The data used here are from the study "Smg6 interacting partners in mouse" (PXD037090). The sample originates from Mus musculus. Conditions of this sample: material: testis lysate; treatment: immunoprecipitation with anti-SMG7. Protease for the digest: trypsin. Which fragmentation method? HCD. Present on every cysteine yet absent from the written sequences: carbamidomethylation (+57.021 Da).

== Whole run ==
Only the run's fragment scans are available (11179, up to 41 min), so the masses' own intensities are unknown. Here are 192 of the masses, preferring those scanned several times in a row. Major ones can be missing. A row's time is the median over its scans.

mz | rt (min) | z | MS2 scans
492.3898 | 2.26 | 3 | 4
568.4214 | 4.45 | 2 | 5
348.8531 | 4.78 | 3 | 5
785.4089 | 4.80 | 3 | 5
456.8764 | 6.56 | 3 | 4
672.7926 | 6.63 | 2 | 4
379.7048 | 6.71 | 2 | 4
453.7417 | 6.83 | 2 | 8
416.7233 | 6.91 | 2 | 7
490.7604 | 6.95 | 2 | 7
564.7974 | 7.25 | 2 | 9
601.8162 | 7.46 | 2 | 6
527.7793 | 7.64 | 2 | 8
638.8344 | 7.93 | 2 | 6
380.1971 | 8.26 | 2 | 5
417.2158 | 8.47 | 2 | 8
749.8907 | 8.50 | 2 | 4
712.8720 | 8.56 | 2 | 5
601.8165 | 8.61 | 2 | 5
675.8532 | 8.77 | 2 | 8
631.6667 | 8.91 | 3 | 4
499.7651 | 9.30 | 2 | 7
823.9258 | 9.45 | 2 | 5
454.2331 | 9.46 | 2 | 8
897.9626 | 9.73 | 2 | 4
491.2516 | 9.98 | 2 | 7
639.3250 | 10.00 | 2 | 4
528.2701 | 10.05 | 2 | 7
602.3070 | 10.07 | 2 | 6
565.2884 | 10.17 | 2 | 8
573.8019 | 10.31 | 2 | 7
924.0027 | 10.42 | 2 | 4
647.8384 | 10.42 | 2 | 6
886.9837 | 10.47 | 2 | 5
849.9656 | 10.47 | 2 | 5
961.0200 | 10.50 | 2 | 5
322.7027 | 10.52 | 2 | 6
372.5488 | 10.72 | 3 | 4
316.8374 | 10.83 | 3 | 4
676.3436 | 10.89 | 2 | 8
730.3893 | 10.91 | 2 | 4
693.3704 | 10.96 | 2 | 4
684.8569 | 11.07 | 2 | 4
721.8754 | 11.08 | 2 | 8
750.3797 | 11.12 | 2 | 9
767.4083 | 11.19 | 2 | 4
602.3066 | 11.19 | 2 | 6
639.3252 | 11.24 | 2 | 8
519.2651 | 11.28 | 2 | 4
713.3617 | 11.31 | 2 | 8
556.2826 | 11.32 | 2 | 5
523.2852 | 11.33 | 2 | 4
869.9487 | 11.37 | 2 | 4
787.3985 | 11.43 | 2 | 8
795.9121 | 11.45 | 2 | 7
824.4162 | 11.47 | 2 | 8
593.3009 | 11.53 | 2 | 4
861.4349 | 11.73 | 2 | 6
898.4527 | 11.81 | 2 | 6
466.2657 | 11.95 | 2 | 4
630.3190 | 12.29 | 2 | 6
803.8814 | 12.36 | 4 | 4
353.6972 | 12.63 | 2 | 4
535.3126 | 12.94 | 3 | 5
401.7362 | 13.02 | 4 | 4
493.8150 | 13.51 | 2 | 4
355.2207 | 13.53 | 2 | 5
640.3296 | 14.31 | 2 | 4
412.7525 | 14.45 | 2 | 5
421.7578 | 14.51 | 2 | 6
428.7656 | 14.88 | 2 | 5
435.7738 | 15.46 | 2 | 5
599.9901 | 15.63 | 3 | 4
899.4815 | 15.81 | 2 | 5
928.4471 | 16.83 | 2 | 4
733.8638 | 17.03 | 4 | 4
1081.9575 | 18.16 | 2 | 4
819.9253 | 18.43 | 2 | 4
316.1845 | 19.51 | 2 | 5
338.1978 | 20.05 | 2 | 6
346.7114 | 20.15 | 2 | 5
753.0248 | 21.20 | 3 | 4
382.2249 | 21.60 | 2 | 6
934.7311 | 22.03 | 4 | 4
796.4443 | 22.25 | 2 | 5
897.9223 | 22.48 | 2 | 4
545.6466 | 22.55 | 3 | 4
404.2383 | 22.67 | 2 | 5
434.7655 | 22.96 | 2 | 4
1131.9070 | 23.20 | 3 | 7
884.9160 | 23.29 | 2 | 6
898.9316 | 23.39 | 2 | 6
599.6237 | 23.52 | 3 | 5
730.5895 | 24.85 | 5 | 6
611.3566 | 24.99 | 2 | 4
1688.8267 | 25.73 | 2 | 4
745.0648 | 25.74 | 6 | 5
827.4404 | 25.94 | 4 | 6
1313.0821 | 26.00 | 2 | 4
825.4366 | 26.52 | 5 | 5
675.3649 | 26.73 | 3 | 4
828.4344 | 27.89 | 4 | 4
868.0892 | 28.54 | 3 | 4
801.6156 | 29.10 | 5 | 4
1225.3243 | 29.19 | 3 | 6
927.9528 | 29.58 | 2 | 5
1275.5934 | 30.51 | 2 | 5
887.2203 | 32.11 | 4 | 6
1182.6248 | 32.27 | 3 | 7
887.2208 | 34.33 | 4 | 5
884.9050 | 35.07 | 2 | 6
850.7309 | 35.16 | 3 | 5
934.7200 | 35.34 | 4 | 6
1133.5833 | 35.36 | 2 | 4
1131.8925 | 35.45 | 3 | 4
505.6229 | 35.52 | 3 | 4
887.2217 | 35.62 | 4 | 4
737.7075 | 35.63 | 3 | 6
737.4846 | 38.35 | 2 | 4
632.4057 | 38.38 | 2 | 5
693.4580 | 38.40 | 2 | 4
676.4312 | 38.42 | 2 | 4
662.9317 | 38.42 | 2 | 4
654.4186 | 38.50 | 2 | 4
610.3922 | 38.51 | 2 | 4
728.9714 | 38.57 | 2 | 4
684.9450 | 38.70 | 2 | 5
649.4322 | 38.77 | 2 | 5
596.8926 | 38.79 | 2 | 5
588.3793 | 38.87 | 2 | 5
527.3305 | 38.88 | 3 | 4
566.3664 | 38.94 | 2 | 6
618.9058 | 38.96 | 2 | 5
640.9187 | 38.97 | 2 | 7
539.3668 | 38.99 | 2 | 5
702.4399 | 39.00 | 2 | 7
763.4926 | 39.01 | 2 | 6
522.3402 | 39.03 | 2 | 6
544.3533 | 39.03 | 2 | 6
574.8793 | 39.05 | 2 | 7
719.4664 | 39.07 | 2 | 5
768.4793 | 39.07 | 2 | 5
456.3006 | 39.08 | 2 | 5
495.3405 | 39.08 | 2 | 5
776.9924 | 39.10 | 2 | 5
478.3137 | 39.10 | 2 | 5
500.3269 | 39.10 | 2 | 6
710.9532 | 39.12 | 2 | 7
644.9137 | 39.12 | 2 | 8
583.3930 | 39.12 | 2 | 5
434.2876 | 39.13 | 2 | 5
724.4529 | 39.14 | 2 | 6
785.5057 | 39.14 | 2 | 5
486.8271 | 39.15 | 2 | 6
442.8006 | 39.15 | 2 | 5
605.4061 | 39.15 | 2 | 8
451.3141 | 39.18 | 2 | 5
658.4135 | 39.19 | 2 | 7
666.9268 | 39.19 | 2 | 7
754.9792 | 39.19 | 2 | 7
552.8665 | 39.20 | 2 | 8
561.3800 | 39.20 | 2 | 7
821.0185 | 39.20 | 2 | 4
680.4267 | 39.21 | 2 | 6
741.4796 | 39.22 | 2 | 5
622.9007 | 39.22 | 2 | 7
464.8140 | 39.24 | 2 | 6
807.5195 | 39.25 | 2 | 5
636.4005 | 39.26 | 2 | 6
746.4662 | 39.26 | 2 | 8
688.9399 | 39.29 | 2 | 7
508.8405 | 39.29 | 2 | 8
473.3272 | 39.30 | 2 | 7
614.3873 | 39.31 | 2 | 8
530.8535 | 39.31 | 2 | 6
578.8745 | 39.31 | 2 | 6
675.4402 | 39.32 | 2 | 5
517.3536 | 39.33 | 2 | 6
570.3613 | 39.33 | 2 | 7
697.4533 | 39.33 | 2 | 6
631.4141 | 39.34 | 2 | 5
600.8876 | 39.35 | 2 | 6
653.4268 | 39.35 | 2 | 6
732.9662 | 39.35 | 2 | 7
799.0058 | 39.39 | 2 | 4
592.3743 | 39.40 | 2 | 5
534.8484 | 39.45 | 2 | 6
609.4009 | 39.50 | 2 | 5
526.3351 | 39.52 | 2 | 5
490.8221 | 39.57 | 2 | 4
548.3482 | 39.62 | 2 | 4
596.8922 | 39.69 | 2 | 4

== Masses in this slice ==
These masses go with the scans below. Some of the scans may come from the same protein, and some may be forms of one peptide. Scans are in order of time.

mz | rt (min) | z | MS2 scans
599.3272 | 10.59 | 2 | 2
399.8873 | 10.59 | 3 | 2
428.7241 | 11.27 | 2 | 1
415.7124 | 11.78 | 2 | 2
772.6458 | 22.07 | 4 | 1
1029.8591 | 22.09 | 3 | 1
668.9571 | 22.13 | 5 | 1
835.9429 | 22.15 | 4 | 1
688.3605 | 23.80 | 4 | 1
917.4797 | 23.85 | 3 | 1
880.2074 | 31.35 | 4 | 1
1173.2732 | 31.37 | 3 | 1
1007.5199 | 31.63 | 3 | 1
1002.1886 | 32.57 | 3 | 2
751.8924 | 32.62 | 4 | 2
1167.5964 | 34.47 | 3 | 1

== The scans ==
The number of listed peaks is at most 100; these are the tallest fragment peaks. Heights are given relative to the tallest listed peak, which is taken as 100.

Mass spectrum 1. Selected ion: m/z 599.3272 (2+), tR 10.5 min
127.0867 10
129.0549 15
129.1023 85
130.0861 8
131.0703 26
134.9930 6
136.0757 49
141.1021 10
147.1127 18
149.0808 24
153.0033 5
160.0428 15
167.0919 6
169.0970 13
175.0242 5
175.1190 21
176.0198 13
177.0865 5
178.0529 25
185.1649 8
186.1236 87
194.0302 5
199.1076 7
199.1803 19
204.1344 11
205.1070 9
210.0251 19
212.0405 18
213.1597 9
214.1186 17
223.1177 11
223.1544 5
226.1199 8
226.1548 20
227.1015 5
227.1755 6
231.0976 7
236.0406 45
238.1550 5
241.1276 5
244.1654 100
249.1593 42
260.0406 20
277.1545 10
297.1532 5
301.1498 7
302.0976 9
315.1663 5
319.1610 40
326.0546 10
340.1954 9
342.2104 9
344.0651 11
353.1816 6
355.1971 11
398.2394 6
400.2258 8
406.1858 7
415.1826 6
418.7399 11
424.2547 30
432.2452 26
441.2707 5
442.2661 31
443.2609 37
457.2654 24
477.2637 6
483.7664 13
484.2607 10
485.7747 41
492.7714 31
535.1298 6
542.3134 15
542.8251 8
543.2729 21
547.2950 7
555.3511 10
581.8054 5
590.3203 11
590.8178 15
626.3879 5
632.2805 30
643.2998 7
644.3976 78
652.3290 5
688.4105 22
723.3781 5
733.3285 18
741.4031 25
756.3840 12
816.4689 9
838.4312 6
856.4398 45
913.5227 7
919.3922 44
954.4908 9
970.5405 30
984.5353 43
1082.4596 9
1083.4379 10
Fragment annotation: y1 147.11 | y2 244.17 | y4 442.27 | y5 555.35 | y8 856.44 | y9 984.54 | y9²⁺ 492.77 | b2 214.12 | b3 342.21 | b6 643.30 | b7 756.38 | b9 954.49 | y1-H2O 129.10 | y1-NH3 130.09 | y2-H2O 226.15 | y4-H2O 424.25 | y8-H2O 838.43 | y9-H2O²⁺ 483.77 | y9-NH3²⁺ 484.26 | a2 186.12 | p-H2O²⁺ 590.32 | p-NH3²⁺ 590.82 | internal KDG 301.15 | internal DGE 302.10 | internal DGEI 415.18
Likeliest peptide: NVKDGEIPTPK, firm, 99%
Apparently also in the isolation window: IYGETPEACR [z=2] - y1 175.12 | b2 277.15 | y3 406.19 | y5 632.28 | y6 733.33 | y8 919.39 | y9 1082.46

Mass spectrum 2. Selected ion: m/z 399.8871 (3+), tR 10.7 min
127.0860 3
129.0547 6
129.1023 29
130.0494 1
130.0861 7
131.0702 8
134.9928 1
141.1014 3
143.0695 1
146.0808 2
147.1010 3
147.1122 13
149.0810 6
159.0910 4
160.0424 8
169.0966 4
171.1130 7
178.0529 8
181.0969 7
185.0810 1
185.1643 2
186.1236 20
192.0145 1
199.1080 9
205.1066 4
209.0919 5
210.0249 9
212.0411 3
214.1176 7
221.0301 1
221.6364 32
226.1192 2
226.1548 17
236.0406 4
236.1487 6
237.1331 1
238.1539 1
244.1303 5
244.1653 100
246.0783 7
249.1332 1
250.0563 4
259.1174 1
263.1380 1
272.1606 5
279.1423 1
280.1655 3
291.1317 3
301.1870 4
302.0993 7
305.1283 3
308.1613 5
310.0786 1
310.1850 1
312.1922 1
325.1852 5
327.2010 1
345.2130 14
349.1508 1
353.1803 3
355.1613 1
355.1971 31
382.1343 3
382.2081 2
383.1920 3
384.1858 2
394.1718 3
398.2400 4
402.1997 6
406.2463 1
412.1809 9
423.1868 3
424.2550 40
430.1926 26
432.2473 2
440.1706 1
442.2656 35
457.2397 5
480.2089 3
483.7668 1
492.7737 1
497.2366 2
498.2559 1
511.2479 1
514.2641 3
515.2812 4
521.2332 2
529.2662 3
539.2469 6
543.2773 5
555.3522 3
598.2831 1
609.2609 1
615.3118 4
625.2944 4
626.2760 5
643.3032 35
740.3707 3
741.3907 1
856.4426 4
The same neutral mass as scan 1, in a different charge state and at about the same time. Shared peaks include that scan's b2, b6, y1, y2, y4, y5, y8 and y9²⁺.
Fragment annotation: y1 147.11 | y2 244.17 | y3 345.21 | y4 442.27 | y4²⁺ 221.64 | y5 555.35 | y8 856.44 | y9²⁺ 492.77 | b2 214.12 | b4 457.24 | b5 514.26 | b6 643.30 | y1-H2O 129.10 | y1-NH3 130.09 | y2-H2O 226.15 | y3-H2O 327.20 | y4-H2O 424.26 | y9-H2O²⁺ 483.77 | b3-NH3 325.19 | b5-NH3 497.24 | b6-H2O 625.29 | b6-NH3 626.28 | a2 186.12 | a6 615.31 | internal PT-CO 171.11 | internal PT-H2O 181.10 | internal PT 199.11 | internal KD 244.13 | internal DGE 302.10 | internal IPT 312.19 | internal KDGE 430.19
Likeliest peptide: NVKDGEIPTPK, firm, 99%

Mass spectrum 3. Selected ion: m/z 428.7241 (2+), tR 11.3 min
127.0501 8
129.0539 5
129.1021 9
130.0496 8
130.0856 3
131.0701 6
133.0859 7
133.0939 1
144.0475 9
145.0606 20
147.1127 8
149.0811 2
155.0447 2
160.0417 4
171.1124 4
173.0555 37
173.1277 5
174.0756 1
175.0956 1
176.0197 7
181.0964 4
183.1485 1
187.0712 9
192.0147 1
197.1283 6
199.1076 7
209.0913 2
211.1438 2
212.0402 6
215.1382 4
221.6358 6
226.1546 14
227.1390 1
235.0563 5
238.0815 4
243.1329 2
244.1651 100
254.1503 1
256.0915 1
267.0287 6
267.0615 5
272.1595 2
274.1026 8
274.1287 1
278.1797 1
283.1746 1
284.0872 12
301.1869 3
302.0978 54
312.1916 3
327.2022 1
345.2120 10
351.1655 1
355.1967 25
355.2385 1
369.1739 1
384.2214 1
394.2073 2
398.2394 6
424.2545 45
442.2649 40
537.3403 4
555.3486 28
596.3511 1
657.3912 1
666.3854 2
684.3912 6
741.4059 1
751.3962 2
Compared with scan 2, this peptide measures about 341.21 Da lighter. Shared peaks include that scan's y1, y2, y3, y4, y4²⁺ and y5. Moved by the same mass: that scan's b5 to 173.06 (b2 here), b6 to 302.10 (b3 here).
Fragment annotation: y1 147.11 | y2 244.17 | y3 345.21 | y4 442.26 | y4²⁺ 221.64 | y5 555.35 | y5²⁺ 278.18 | y6 684.39 | y7 741.41 | b2 173.06 | b3 302.10 | y1-H2O 129.10 | y1-NH3 130.09 | y2-H2O 226.15 | y2-NH3 227.14 | y3-H2O 327.20 | y4-H2O 424.25 | y5-H2O 537.34 | y6-H2O 666.39 | b2-H2O 155.04 | b3-H2O 284.09 | a2 145.06 | a3 274.10 | internal PT-CO 171.11 | internal PT-H2O 181.10 | internal IP-CO 183.15 | internal GE 187.07 | internal PT 199.11 | internal IP 211.14 | internal EI-CO 215.14 | internal EI 243.13 | internal IPT 312.19
Likeliest peptide: DGEIPTPK, firm, 99%

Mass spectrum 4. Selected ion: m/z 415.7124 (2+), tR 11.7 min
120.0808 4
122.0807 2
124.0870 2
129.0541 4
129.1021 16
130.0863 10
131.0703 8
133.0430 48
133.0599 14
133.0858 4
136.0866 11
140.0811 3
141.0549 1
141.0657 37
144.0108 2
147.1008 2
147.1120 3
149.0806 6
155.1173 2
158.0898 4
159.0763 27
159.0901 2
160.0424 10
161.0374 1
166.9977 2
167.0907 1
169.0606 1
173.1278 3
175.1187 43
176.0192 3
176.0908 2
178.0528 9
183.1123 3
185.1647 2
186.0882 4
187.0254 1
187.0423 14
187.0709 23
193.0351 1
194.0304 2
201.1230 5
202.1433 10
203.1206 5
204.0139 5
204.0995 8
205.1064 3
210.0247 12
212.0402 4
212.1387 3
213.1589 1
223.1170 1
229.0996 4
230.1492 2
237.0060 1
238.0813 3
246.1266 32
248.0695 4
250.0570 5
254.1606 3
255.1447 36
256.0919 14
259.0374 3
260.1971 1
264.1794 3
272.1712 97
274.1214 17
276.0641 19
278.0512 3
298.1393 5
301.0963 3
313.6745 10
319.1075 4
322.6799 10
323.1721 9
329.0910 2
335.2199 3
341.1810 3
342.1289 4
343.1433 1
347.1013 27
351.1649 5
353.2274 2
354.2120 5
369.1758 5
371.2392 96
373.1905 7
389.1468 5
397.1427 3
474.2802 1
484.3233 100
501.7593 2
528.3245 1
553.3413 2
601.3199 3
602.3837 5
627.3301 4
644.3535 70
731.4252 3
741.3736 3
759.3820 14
Fragment annotation: y1 175.12 | y2 272.17 | y3 371.24 | y4 484.32 | y5 644.35 | y5²⁺ 322.68 | y6 759.38 | b2 187.07 | b3 347.10 | y1-NH3 158.09 | y2-H2O 254.16 | y2-NH3 255.14 | y3-H2O 353.23 | y3-NH3 354.21 | y5-NH3 627.33 | y6-H2O 741.37 | b2-H2O 169.06 | b3-H2O 329.09 | a2 159.08 | a3 319.11 | internal LV-CO 185.16 | internal LV 213.16 | internal CL-CO 246.13 | internal DC-CO 248.07 | internal CL 274.12 | internal DC 276.06 | internal CLV 373.19 | internal DCL 389.15 | imm. C(cam) 133.04
Likeliest peptide: ADCLVPR, firm, 99%

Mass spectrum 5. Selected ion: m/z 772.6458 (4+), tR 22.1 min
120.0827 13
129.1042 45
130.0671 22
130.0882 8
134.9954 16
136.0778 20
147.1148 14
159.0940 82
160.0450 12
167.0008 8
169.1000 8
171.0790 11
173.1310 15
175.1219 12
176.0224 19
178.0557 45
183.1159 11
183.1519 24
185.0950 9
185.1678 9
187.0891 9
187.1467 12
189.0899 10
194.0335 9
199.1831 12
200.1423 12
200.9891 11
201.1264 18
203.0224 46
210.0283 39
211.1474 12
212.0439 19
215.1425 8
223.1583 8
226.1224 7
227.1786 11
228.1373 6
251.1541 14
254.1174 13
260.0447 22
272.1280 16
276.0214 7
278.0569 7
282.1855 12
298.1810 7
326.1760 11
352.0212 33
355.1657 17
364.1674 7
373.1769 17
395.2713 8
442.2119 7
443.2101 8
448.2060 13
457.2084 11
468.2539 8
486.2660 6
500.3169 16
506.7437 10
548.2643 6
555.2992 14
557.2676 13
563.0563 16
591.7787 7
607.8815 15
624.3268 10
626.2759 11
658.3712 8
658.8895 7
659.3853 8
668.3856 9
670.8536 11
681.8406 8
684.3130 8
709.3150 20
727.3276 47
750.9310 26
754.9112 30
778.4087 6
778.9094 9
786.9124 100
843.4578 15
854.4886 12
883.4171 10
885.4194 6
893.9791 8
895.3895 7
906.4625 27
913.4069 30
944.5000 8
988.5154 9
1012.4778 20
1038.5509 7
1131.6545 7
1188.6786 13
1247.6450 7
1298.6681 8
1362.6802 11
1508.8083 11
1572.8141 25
Fragment annotation: y1 147.11 | y10 1247.65 | y10²⁺ 624.33 | y11 1362.68 | y11²⁺ 681.84 | y13 1572.81 | y13²⁺ 786.91 | y14²⁺ 843.46 | y15²⁺ 893.98 | y16²⁺ 944.50 | y18²⁺ 1038.55 | b2 251.15 | b5 626.28 | b6 727.33 | b6²⁺ 364.17 | b7 913.41 | b7²⁺ 457.21 | b8 1012.48 | b8²⁺ 506.74 | b9²⁺ 557.27 | y1-H2O 129.10 | y1-NH3 130.09 | y11-CH4SO 1298.67 | y13-CH4SO 1508.81 | y13-CH4SO²⁺ 754.91 | b6-H2O 709.32 | b6-H2O²⁺ 355.17 | b7-H2O²⁺ 448.21 | b9-H2O²⁺ 548.26 | b10-H2O²⁺ 591.78 | a2 223.16 | a7 885.42 | internal PID 326.18 | imm. W 159.09
Likeliest peptide: HLCTNTWVTSTTIPIDTEEERPVM(ox)LK, good, 90%

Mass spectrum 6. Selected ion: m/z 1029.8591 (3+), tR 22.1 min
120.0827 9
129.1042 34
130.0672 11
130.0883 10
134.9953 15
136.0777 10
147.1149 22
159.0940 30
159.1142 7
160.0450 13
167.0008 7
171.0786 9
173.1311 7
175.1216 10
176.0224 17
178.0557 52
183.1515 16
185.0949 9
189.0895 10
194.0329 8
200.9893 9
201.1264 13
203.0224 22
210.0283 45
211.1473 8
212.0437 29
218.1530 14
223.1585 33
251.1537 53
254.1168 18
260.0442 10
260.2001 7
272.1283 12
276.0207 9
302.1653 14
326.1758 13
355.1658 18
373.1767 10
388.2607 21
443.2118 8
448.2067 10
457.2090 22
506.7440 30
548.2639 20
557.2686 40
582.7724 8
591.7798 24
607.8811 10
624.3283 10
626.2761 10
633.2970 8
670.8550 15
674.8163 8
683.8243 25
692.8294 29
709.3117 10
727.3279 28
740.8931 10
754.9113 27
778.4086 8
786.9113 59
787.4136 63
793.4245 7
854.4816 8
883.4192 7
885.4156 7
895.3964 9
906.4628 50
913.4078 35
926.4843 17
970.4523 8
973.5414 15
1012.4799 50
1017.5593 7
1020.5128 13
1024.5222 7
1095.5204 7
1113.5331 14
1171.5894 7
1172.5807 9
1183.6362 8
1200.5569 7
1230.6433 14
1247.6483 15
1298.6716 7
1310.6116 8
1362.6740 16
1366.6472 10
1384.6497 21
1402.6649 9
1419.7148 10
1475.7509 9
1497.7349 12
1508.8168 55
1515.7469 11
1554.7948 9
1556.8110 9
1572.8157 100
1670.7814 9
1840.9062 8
The same neutral mass as scan 5, in a different charge state and at about the same time. The peaks in common include scan 5's b8²⁺, b9²⁺, y1, y10, y10²⁺, y11, y13 and y13²⁺.
Fragment annotation: y1 147.11 | y2 260.20 | y8 1017.56 | y10 1247.65 | y10²⁺ 624.33 | y11 1362.67 | y12 1475.75 | y13 1572.82 | y13²⁺ 786.91 | b2 251.15 | b5 626.28 | b6 727.33 | b7 913.41 | b7²⁺ 457.21 | b8 1012.48 | b8²⁺ 506.74 | b9 1113.53 | b9²⁺ 557.27 | b10 1200.56 | b12 1402.66 | b13 1515.75 | b16 1840.91 | y1-H2O 129.10 | y1-NH3 130.09 | y11-CH4SO 1298.67 | y13-CH4SO 1508.82 | y13-H2O 1554.79 | y13-CH4SO²⁺ 754.91 | b6-H2O 709.31 | b6-H2O²⁺ 355.17 | b7-H2O 895.40 | b7-H2O²⁺ 448.21 | b9-H2O 1095.52 | b9-H2O²⁺ 548.26 | b10-H2O²⁺ 591.78 | b12-H2O 1384.65 | b12-H2O²⁺ 692.83 | b13-H2O 1497.73 | a2 223.16 | a7 885.42 | internal TS-H2O 171.08 | internal VT-CO 173.13 | internal IP-CO 183.15 | internal TS 189.09 | internal VT 201.13 | internal IP 211.15 | internal PID 326.18 | imm. W 159.09 | y13²⁺ isotope 787.41
Likeliest peptide: HLCTNTWVTSTTIPIDTEEERPVM(ox)LK, good, 90%

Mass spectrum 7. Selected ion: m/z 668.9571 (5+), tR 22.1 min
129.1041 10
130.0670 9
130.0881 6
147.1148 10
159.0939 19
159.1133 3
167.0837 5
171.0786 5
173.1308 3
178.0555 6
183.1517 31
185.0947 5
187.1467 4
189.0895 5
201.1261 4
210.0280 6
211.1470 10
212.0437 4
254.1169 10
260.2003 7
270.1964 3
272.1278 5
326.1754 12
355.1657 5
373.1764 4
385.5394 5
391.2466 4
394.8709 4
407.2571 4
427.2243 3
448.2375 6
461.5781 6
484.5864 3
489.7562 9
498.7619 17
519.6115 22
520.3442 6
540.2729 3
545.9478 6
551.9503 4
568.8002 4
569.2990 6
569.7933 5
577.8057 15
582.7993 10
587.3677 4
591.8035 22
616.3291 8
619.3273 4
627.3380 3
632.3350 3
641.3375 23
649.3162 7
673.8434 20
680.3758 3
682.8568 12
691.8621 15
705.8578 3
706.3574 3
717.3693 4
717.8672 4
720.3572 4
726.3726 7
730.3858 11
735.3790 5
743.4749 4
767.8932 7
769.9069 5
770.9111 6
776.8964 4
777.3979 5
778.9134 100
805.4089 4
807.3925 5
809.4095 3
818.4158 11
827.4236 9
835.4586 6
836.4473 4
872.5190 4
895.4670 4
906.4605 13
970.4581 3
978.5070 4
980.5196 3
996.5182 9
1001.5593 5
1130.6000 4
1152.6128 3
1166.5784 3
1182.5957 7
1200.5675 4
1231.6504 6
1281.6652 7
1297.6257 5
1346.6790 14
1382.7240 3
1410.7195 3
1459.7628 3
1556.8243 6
Fragment annotation: y1 147.11 | y2 260.20 | y3 391.25 | y5 587.37 | y6 743.47 | y7 872.52 | y8 1001.56 | y9 1130.60 | y10 1231.65 | y10²⁺ 616.33 | y11 1346.68 | y11²⁺ 673.84 | y12 1459.76 | y12²⁺ 730.39 | y13 1556.82 | y13²⁺ 778.91 | y13³⁺ 519.61 | y14²⁺ 835.46 | b2 270.20 | b3 407.26 | b4 520.34 | b5 680.38 | b7 895.47 | b7²⁺ 448.24 | b8 996.52 | b8²⁺ 498.76 | b9 1182.60 | b9²⁺ 591.80 | b9³⁺ 394.87 | b10 1281.67 | b10²⁺ 641.34 | b11 1382.72 | b11²⁺ 691.86 | b11³⁺ 461.58 | b12²⁺ 735.38 | y1-H2O 129.10 | y1-NH3 130.09 | y13-H2O²⁺ 769.91 | b8-H2O 978.51 | b8-H2O²⁺ 489.76 | b9-H2O²⁺ 582.80 | b10-H2O²⁺ 632.34 | b11-H2O²⁺ 682.86 | b12-H2O²⁺ 726.37 | b13-H2O²⁺ 776.90 | b13-NH3²⁺ 777.40 | b14-H2O²⁺ 827.42 | internal TS-H2O 171.08 | internal VT-CO 173.13 | internal IP-CO 183.15 | internal TS 189.09 | internal VT 201.13 | internal IP 211.15 | internal PID 326.18 | internal PIDT 427.22 | imm. W 159.09
Likeliest peptide: LRHLCTNTWVTSTTIPIDTEEERPVMLK, good, 90%

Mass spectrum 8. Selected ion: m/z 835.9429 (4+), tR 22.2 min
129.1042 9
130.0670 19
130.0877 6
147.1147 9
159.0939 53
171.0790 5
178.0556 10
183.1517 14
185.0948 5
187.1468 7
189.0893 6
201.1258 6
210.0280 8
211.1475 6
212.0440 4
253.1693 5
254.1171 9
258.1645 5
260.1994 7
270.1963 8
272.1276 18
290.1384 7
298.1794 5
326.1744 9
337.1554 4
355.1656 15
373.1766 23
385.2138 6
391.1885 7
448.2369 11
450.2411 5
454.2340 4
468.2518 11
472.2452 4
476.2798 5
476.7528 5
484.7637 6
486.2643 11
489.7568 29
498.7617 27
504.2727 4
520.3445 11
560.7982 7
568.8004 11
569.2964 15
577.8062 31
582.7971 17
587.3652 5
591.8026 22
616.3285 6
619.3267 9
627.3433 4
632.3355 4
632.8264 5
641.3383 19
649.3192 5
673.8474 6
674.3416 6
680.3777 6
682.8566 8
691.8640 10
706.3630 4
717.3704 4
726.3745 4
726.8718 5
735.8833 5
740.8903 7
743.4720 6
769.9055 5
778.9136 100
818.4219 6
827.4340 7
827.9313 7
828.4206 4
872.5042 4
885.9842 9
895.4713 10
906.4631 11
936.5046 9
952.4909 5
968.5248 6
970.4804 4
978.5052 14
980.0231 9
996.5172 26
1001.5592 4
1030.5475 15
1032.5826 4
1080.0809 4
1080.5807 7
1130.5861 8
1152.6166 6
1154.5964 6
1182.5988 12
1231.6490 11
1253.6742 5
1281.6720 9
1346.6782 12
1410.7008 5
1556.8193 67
The same neutral mass as scan 7, at another charge and at about the same time. The peaks in common include scan 7's y6, y8, y10, y10²⁺, y11, y11²⁺, y13 and y13²⁺.
Fragment annotation: y1 147.11 | y2 260.20 | y5 587.37 | y6 743.47 | y8 1001.56 | y10 1231.65 | y10²⁺ 616.33 | y11 1346.68 | y11²⁺ 673.85 | y13 1556.82 | y13²⁺ 778.91 | y15²⁺ 885.98 | y16²⁺ 936.50 | y17²⁺ 980.02 | y18²⁺ 1030.55 | y19²⁺ 1080.08 | b2 270.20 | b4 520.34 | b5 680.38 | b7 895.47 | b7²⁺ 448.24 | b8 996.52 | b8²⁺ 498.76 | b9 1182.60 | b9²⁺ 591.80 | b10 1281.67 | b10²⁺ 641.34 | b11²⁺ 691.86 | y1-H2O 129.10 | y1-NH3 130.09 | y13-H2O²⁺ 769.91 | b2-NH3 253.17 | b8-H2O 978.51 | b8-H2O²⁺ 489.76 | b9-H2O²⁺ 582.80 | b10-H2O²⁺ 632.34 | b10-NH3²⁺ 632.83 | b11-H2O²⁺ 682.86 | b12-H2O²⁺ 726.37 | b12-NH3²⁺ 726.87 | a8 968.52 | a9 1154.60 | a10 1253.67 | internal TS-H2O 171.08 | internal IP-CO 183.15 | internal TS 189.09 | internal VT 201.13 | internal IP 211.15 | internal TST-H2O 272.13 | internal TST 290.14 | internal PID 326.17 | internal TSTT 391.19 | imm. W 159.09 | y19²⁺ isotope 1080.58
Likeliest peptide: LRHLCTNTWVTSTTIPIDTEEERPVMLK, good, 90%

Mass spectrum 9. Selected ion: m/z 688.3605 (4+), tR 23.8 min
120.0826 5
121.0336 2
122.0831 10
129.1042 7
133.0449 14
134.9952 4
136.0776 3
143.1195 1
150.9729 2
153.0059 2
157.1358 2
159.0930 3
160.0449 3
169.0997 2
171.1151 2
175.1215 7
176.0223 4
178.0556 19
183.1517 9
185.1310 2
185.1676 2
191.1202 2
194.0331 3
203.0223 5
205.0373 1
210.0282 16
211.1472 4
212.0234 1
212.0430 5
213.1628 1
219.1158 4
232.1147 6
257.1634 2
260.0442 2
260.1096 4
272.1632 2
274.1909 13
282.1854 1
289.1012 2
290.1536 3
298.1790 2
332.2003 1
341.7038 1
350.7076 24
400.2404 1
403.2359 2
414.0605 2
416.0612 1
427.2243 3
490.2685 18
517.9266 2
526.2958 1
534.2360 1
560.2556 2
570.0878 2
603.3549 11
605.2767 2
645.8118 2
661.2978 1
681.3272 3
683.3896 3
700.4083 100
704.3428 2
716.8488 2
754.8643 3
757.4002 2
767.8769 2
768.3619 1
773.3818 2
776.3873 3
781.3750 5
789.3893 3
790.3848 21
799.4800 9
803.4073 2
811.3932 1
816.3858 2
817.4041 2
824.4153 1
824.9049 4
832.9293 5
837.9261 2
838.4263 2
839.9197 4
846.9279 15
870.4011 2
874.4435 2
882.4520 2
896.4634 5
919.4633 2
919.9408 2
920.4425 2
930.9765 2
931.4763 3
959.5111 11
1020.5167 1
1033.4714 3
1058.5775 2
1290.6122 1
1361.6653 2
Fragment annotation: y1 175.12 | y2 274.19 | y3 403.24 | y4 490.27 | y5 603.35 | y6 700.41 | y6²⁺ 350.71 | y7 799.48 | y7²⁺ 400.24 | y8 959.51 | y9 1058.58 | b2 171.12 | b3 272.16 | b5 560.26 | b6 661.30 | b9 1033.47 | b11 1290.61 | b11²⁺ 645.81 | b12 1361.67 | b12²⁺ 681.33 | b13²⁺ 754.86 | b14²⁺ 790.38 | b15²⁺ 846.93 | b16²⁺ 896.46 | y2-NH3 257.16 | y6-NH3 683.39 | y6-H2O²⁺ 341.70 | b14-H2O²⁺ 781.38 | b15-H2O²⁺ 837.93 | a2 143.12 | internal AI-CO 157.14 | internal PL-CO 183.15 | internal AI 185.13 | internal IV-CO 185.17 | internal AF-CO 191.12 | internal PL 211.15 | internal IV 213.16 | internal AF 219.12 | internal VC-CO 232.11 | internal VC 260.11 | internal CQ 289.10 | internal AFA 290.15 | internal PLS 298.18 | internal FAI 332.20 | internal PLSE 427.22 | internal PLSEV 526.30 | imm. F 120.08 | imm. C(cam) 133.04 | b15-H2O²⁺ isotope 838.43
Likeliest peptide: IGTCQTKEDKEAFAIVCVPLSEVR, good, 90%

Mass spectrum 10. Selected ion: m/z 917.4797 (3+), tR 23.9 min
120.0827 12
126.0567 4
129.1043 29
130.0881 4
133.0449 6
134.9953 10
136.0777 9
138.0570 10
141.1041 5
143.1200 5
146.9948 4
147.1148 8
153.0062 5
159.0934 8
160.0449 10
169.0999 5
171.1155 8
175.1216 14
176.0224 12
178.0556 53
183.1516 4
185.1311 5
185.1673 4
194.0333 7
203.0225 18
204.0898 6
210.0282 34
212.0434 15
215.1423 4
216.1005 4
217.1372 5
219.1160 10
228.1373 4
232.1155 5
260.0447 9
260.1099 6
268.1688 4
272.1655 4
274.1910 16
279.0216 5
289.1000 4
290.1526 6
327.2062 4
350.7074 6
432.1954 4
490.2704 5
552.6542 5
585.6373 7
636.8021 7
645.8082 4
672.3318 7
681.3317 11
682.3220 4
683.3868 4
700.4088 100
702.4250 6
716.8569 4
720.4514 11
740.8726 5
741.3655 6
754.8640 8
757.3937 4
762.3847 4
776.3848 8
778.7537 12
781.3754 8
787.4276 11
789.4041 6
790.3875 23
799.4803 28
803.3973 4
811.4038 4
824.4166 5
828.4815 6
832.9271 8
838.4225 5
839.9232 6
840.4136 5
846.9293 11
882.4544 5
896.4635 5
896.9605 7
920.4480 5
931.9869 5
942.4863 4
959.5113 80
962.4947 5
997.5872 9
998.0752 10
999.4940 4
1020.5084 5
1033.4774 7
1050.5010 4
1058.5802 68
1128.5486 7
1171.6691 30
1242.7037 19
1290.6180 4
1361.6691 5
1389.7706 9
The same neutral mass as scan 9, in a different charge state and at about the same time. Recurring here: that scan's y1, y2, y4, y6, y6²⁺, y7, y8 and y9.
Fragment annotation: y1 175.12 | y2 274.19 | y4 490.27 | y6 700.41 | y6²⁺ 350.71 | y7 799.48 | y8 959.51 | y9 1058.58 | y10 1171.67 | y11 1242.70 | y12 1389.77 | b2 171.12 | b3 272.17 | b4 432.20 | b7 789.40 | b9 1033.48 | b11 1290.62 | b11²⁺ 645.81 | b12²⁺ 681.33 | b13²⁺ 754.86 | b14²⁺ 790.39 | b15²⁺ 846.93 | b16²⁺ 896.46 | y6-NH3 683.39 | y8-NH3 942.49 | b11-H2O²⁺ 636.80 | b12-H2O²⁺ 672.33 | b14-H2O²⁺ 781.38 | b15-NH3²⁺ 838.42 | a2 143.12 | internal AI 185.13 | internal AF 219.12 | internal VC-CO 232.12 | internal VC 260.11 | internal CQ 289.10 | internal AFA 290.15 | imm. F 120.08 | imm. C(cam) 133.04 | b16²⁺ isotope 896.96
Likeliest peptide: IGTCQTKEDKEAFAIVCVPLSEVR, good, 90%

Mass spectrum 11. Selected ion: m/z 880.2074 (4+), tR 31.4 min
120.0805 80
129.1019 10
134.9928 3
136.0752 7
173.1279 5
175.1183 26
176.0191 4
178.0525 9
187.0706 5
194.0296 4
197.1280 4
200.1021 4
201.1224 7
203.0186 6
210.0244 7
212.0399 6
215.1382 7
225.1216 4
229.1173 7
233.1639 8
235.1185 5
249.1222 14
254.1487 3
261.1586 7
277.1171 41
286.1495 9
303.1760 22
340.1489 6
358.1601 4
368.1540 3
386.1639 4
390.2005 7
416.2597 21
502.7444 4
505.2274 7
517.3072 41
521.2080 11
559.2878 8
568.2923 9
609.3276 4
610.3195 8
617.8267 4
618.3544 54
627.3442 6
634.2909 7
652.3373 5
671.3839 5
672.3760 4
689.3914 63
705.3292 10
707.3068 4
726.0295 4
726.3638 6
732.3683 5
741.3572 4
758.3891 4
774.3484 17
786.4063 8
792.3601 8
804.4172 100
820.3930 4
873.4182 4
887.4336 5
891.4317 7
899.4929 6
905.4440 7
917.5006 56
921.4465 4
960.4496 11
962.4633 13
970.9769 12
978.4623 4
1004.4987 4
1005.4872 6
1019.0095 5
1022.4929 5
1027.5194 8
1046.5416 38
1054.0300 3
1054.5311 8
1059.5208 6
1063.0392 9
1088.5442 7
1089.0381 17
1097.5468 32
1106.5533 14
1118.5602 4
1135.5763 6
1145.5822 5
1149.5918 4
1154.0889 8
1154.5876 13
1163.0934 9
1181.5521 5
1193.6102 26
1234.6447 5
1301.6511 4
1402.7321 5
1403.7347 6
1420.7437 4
Fragment annotation: y1 175.12 | y2 303.18 | y3 416.26 | y4 517.31 | y5 618.35 | y6 689.39 | y7 804.42 | y8 917.50 | y9 1046.54 | y10 1193.61 | b2 200.10 | b4 386.16 | b6 627.34 | b7 758.39 | b8 921.45 | b9 1022.49 | b10 1135.58 | b10²⁺ 568.29 | b11 1234.64 | b11²⁺ 617.83 | b13 1420.74 | b18²⁺ 970.98 | b19²⁺ 1027.52 | b20²⁺ 1063.04 | b21²⁺ 1106.55 | b22²⁺ 1163.09 | y2-NH3 286.15 | y6-H2O 671.38 | y7-H2O 786.41 | y8-H2O 899.49 | b4-H2O 368.15 | b5-NH3²⁺ 249.12 | b6-H2O 609.33 | b6-NH3 610.32 | b7-NH3 741.36 | b9-H2O²⁺ 502.74 | b10-NH3 1118.56 | b10-H2O²⁺ 559.29 | b12-H2O²⁺ 652.34 | b13-H2O 1402.73 | b18-NH3²⁺ 962.46 | b19-NH3²⁺ 1019.01 | b20-H2O²⁺ 1054.03 | b20-NH3²⁺ 1054.53 | b21-H2O²⁺ 1097.55 | b22-H2O²⁺ 1154.09 | b22-NH3²⁺ 1154.59 | internal SL-CO 173.13 | internal GE 187.07 | internal VP 197.13 | internal SL 201.12 | internal TL 215.14 | internal DI 229.12 | internal LF-CO 233.16 | internal PH 235.12 | internal LF 261.16 | internal FE 277.12 | internal ELD-H2O 340.15 | internal ELD 358.16 | internal LFE 390.20 | internal FELD 505.23 | internal PHGND 521.21 | internal PHGNDI 634.29 | imm. F 120.08 | imm. Y 136.08 | b13-H2O isotope 1403.73
Likeliest peptide: QAGEKIMYTLVSVPHGNDIASLFELDATTLQR, firm, 99%

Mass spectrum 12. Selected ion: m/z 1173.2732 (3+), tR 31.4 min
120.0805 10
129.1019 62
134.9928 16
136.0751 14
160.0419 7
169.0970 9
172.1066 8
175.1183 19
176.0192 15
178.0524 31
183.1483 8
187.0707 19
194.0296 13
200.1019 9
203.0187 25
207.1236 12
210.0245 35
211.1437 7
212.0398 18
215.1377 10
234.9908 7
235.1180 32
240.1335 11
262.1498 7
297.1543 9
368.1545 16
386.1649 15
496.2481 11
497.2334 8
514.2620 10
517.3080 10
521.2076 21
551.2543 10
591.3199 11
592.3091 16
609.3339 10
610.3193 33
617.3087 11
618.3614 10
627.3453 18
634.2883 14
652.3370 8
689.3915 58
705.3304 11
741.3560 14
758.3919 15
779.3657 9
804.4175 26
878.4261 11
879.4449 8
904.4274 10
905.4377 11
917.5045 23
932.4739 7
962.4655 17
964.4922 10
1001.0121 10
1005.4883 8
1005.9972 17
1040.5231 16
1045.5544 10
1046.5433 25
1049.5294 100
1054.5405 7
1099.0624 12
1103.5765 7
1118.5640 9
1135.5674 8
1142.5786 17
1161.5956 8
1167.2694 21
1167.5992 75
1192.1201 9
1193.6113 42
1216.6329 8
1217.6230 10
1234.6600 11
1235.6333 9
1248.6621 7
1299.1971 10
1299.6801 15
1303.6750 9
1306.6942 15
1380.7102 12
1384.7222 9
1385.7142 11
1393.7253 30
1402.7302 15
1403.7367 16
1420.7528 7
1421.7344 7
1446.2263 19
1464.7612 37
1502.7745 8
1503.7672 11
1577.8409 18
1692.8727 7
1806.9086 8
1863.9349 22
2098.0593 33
The same neutral mass as scan 11, in a different charge state and at about the same time. The peaks in common include that scan's y1, y4, y5, y6, y7, y8, y9 and y10.
Fragment annotation: y1 175.12 | y4 517.31 | y5 618.36 | y6 689.39 | y7 804.42 | y8 917.50 | y9 1046.54 | y10 1193.61 | y11 1306.69 | y12 1393.73 | y13 1464.76 | y14 1577.84 | y15 1692.87 | y16 1806.91 | y17 1863.93 | y17²⁺ 932.47 | y18²⁺ 1001.01 | y19 2098.06 | y19²⁺ 1049.53 | y20²⁺ 1099.06 | y21²⁺ 1142.58 | y22²⁺ 1192.12 | y23²⁺ 1248.66 | y25²⁺ 1380.71 | y26²⁺ 1446.23 | y27²⁺ 1502.77 | b2 200.10 | b4 386.16 | b5 514.26 | b6 627.35 | b7 758.39 | b10 1135.57 | b11 1234.66 | b13 1420.75 | y19-H2O²⁺ 1040.52 | b4-H2O 368.15 | b5-H2O 496.25 | b5-NH3 497.23 | b6-H2O 609.33 | b6-NH3 610.32 | b7-NH3 741.36 | b8-NH3 904.43 | b10-NH3 1118.56 | b11-H2O 1216.63 | b11-NH3 1217.62 | b12-H2O 1303.68 | b12-H2O²⁺ 652.34 | b13-H2O 1402.73 | b13-NH3 1403.74 | b18-NH3²⁺ 962.47 | a2 172.11 | p-H2O³⁺ 1167.27 | p-NH3³⁺ 1167.60 | internal GE 187.07 | internal PH-CO 207.12 | internal TL 215.14 | internal PH 235.12 | internal PHGND 521.21 | internal PHGNDI 634.29 | imm. F 120.08 | imm. Y 136.08 | b8-NH3 isotope 905.44
Likeliest peptide: QAGEKIMYTLVSVPHGNDIASLFELDATTLQR, firm, 99%

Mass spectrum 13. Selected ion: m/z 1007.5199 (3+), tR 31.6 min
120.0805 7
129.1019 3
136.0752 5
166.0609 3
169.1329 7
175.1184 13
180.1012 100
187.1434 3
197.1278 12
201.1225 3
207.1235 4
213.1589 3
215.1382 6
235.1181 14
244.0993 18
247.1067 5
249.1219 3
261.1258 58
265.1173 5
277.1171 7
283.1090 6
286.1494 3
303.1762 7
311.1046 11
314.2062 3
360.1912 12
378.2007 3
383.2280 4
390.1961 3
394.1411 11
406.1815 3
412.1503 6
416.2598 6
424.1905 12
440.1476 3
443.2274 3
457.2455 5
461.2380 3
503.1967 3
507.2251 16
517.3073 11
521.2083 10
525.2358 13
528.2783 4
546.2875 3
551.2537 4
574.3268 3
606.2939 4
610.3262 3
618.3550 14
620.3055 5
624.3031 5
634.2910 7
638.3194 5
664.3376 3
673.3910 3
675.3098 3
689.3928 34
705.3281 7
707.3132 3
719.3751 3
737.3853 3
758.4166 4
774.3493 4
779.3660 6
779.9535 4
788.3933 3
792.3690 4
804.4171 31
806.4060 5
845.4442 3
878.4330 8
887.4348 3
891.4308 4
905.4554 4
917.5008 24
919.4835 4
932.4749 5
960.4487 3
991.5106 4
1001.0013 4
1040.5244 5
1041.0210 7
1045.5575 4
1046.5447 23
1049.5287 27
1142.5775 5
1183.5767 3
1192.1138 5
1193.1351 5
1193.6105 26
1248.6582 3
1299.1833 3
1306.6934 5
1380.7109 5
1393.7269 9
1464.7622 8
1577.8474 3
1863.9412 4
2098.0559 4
Relative to scan 12, the neutral mass is about 497.26 Da lighter. The peaks in common include scan 12's y17²⁺, y18²⁺, y19, y19²⁺, y21²⁺, y22²⁺, y23²⁺ and y25²⁺. Shifted by that mass: scan 12's b7 to 261.13 (b2 here), b10 to 638.32 (b5 here), b11 to 737.39 (b6 here).
Fragment annotation: y1 175.12 | y2 303.18 | y3 416.26 | y4 517.31 | y5 618.36 | y6 689.39 | y7 804.42 | y8 917.50 | y9 1046.54 | y10 1193.61 | y11 1306.69 | y12 1393.73 | y13 1464.76 | y14 1577.85 | y17 1863.94 | y17²⁺ 932.47 | y18²⁺ 1001.00 | y19 2098.06 | y19²⁺ 1049.53 | y21²⁺ 1142.58 | y22²⁺ 1192.11 | y23²⁺ 1248.66 | y24²⁺ 1299.18 | y25²⁺ 1380.71 | b2 261.13 | b3 424.19 | b4 525.24 | b5 638.32 | b6 737.39 | y2-NH3 286.15 | y19-H2O²⁺ 1040.52 | y19-NH3²⁺ 1041.02 | b2-CH4SO 197.13 | b3-CH4SO 360.19 | b3-H2O 406.18 | b4-CH4SO 461.24 | b4-H2O 507.23 | b5-H2O 620.31 | b6-CH4SO 673.39 | b6-H2O 719.38 | b7-H2O 806.41 | b17-H2O²⁺ 905.46 | a5 610.33 | internal TL-CO 187.14 | internal SL 201.12 | internal PH-CO 207.12 | internal LV 213.16 | internal TL 215.14 | internal PH 235.12 | internal YT-H2O 247.11 | internal FE-CO 249.12 | internal YT 265.12 | internal FE 277.12 | internal M(ox)Y-CO 283.11 | internal M(ox)Y 311.10 | internal TLV 314.21 | internal YTL 378.20 | internal VSVP 383.23 | internal M(ox)YT-H2O 394.14 | internal M(ox)YT 412.15 | internal PHGND 521.21 | internal PHGNDI 634.29 | imm. F 120.08 | imm. Y 136.08
Likeliest peptide: IM(ox)YTLVSVPHGNDIASLFELDATTLQR, firm, 99%

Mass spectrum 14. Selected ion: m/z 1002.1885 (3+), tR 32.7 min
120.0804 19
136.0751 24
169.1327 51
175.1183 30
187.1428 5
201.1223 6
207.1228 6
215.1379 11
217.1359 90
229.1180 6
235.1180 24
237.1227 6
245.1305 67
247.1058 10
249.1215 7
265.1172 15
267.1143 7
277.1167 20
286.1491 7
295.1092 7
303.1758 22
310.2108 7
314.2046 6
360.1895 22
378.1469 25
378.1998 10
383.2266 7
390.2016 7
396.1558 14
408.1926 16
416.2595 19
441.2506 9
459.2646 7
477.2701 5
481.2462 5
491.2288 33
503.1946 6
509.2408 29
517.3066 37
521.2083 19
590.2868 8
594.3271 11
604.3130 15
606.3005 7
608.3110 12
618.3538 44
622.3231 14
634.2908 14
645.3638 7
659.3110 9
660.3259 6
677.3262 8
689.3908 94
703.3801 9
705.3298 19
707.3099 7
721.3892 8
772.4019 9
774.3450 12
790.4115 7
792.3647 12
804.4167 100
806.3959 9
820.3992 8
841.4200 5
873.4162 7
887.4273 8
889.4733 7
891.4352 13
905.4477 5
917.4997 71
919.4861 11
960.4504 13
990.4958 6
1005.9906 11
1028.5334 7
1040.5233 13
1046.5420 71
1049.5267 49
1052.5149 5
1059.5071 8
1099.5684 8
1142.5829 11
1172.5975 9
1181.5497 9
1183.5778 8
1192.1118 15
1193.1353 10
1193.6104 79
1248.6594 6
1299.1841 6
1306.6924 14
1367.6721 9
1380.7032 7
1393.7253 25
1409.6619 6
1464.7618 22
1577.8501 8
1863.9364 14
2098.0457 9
Relative to scan 13, the neutral mass is about 15.99 Da lighter. The peaks in common include that scan's y17, y19, y19²⁺, y21²⁺, y22²⁺, y23²⁺, y24²⁺ and y25²⁺. Moved by the same mass: scan 13's b2 to 245.13, b3 to 408.19, b4 to 509.24, b5 to 622.32, b6 to 721.39.
Fragment annotation: y1 175.12 | y2 303.18 | y3 416.26 | y4 517.31 | y5 618.35 | y6 689.39 | y7 804.42 | y8 917.50 | y9 1046.54 | y10 1193.61 | y11 1306.69 | y12 1393.73 | y13 1464.76 | y14 1577.85 | y17 1863.94 | y19 2098.05 | y19²⁺ 1049.53 | y21²⁺ 1142.58 | y22²⁺ 1192.11 | y23²⁺ 1248.66 | y24²⁺ 1299.18 | y25²⁺ 1380.70 | b2 245.13 | b3 408.19 | b4 509.24 | b5 622.32 | b6 721.39 | y2-NH3 286.15 | y9-H2O 1028.53 | y19-H2O²⁺ 1040.52 | b4-H2O 491.23 | b5-H2O 604.31 | b6-H2O 703.38 | b7-H2O 790.41 | b8-H2O 889.47 | b16-NH3²⁺ 841.42 | a2 217.14 | a4 481.25 | a5 594.33 | internal TL-CO 187.14 | internal SL 201.12 | internal PH-CO 207.12 | internal TL 215.14 | internal DI 229.12 | internal PH 235.12 | internal YT-CO 237.12 | internal YT-H2O 247.11 | internal FE-CO 249.12 | internal YT 265.12 | internal MY-CO 267.11 | internal FE 277.12 | internal MY 295.11 | internal TLV 314.20 | internal YTL-H2O 360.19 | internal MYT-H2O 378.15 | internal YTL 378.20 | internal VSVP 383.23 | internal LFE 390.20 | internal MYT 396.16 | internal YTLV 477.27 | internal PHGND 521.21 | internal PHGNDI 634.29 | imm. F 120.08 | imm. Y 136.08
Likeliest peptide: IMYTLVSVPHGNDIASLFELDATTLQR, firm, 99%

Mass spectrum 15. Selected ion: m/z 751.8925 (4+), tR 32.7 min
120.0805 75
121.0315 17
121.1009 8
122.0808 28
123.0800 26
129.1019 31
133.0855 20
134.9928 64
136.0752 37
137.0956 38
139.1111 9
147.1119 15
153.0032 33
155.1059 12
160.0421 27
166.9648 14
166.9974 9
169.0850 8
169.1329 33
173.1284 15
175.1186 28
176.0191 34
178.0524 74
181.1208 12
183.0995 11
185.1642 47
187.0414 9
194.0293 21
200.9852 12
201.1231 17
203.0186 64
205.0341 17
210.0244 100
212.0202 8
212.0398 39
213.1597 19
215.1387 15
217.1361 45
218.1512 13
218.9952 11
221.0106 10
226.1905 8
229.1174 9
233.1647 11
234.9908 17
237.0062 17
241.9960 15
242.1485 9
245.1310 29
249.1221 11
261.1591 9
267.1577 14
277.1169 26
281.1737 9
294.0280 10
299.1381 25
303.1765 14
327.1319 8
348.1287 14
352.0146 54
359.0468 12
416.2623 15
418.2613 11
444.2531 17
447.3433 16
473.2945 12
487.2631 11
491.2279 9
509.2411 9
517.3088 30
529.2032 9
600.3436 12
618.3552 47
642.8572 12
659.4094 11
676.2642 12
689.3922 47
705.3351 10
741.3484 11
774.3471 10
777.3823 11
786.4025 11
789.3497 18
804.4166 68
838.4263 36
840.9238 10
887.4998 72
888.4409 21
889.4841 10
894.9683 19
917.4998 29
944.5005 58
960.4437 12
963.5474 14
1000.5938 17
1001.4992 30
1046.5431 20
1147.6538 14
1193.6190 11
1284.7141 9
Same neutral mass as scan 14, at another charge and at about the same time. Recurring here: scan 14's y3, y4, y5, y6, y7, y8, y9 and y10.
Fragment annotation: y1 175.12 | y2 303.18 | y3 416.26 | y4 517.31 | y5 618.36 | y6 689.39 | y7 804.42 | y8 917.50 | y9 1046.54 | y10 1193.62 | b2 245.13 | b4 509.24 | y5-H2O 600.34 | y7-H2O 786.40 | y15-NH3²⁺ 838.43 | b4-H2O 491.23 | b8-H2O 889.48 | b16-H2O²⁺ 840.92 | a2 217.14 | imm. F 120.08 | imm. Y 136.08
Likeliest peptide: IMYTLVSVPHGNDIASLFELDATTLQR, good, 90%

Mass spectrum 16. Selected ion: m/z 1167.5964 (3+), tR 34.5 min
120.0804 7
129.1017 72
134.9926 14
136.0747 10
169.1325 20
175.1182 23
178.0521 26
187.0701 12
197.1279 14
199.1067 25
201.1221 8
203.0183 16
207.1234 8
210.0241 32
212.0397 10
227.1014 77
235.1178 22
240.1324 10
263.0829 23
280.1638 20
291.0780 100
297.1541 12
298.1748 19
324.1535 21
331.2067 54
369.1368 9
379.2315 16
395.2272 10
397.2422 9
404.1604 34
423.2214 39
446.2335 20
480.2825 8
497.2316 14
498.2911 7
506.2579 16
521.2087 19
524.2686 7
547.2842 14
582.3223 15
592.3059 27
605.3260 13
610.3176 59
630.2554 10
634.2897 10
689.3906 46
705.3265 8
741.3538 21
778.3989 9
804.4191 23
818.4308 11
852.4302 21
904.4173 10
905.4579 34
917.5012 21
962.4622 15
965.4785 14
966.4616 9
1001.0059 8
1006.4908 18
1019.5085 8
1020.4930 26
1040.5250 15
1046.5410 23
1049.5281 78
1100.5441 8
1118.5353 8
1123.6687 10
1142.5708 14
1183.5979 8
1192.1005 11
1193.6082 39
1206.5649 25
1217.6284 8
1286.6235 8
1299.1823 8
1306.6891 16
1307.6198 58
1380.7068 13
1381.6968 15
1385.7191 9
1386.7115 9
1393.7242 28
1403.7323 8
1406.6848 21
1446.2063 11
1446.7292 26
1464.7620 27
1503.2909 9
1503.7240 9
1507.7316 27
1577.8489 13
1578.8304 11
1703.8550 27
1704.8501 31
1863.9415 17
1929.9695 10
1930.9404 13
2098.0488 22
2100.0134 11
Compared with scan 12, the neutral mass is about 17.03 Da lighter. The peaks in common include scan 12's y17, y18²⁺, y19, y19²⁺, y21²⁺, y22²⁺, y25²⁺ and y26²⁺. Shifted by that mass: that scan's b4 to 369.14, b5 to 497.23, b6 to 610.32, b7 to 741.35, b10 to 1118.54.
Fragment annotation: y1 175.12 | y6 689.39 | y7 804.42 | y8 917.50 | y9 1046.54 | y10 1193.61 | y11 1306.69 | y12 1393.72 | y13 1464.76 | y14 1577.85 | y17 1863.94 | y18²⁺ 1001.01 | y19 2098.05 | y19²⁺ 1049.53 | y21²⁺ 1142.57 | y22²⁺ 1192.10 | y24²⁺ 1299.18 | y25²⁺ 1380.71 | y26²⁺ 1446.21 | b4 369.14 | b5 497.23 | b6 610.32 | b7 741.35 | b8 904.42 | b10 1118.54 | b11 1217.63 | b13 1403.73 | b18²⁺ 962.46 | b26²⁺ 1406.68 | y13-H2O 1446.73 | y19-H2O²⁺ 1040.53 | y22-NH3²⁺ 1183.60 | b6-H2O 592.31 | b6-NH3²⁺ 297.15 | b10-H2O 1100.54 | b12-H2O 1286.62 | b13-H2O 1385.72 | b13-NH3 1386.71 | a6 582.32 | internal PHGND 521.21 | internal PHGNDI 634.29 | imm. F 120.08 | imm. Y 136.07
Likeliest peptide: (pyro)-QAGEKIMYTLVSVPHGNDIASLFELDATTLQR, firm, 99%

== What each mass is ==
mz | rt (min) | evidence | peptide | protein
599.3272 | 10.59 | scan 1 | NVKDGEIPTPK | Itpr2
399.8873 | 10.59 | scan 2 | NVKDGEIPTPK | Itpr2
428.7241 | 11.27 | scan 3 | DGEIPTPK | Itpr2
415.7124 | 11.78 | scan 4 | ADCLVPR | Itpr2
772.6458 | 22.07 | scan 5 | HLCTNTWVTSTTIPIDTEEERPVM(ox)LK | Itpr2
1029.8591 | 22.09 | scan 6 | HLCTNTWVTSTTIPIDTEEERPVM(ox)LK | Itpr2
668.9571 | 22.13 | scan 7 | LRHLCTNTWVTSTTIPIDTEEERPVMLK | Itpr2
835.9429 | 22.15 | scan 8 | LRHLCTNTWVTSTTIPIDTEEERPVMLK | Itpr2
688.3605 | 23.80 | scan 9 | IGTCQTKEDKEAFAIVCVPLSEVR | Itpr2
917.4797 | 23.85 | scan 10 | IGTCQTKEDKEAFAIVCVPLSEVR | Itpr2
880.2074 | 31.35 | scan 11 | QAGEKIMYTLVSVPHGNDIASLFELDATTLQR | Itpr2
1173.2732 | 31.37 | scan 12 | QAGEKIMYTLVSVPHGNDIASLFELDATTLQR | Itpr2
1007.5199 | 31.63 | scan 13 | IM(ox)YTLVSVPHGNDIASLFELDATTLQR | Itpr2
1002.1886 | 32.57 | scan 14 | IMYTLVSVPHGNDIASLFELDATTLQR | Itpr2
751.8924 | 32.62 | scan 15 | IMYTLVSVPHGNDIASLFELDATTLQR | Itpr2
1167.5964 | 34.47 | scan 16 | (pyro)-QAGEKIMYTLVSVPHGNDIASLFELDATTLQR | Itpr2

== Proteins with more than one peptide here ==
- Scans 1, 2, 3, 4, 5, 6, 7, 8, 9, 10, 11, 12, 13, 14, 15 and 16: 8 peptides of Inositol 1,4,5-trisphosphate-gated calcium channel ITPR2 (Itpr2, Q9Z329). These scans cover residues 331-341, 345-383 and 389-440 of its 2701 residues.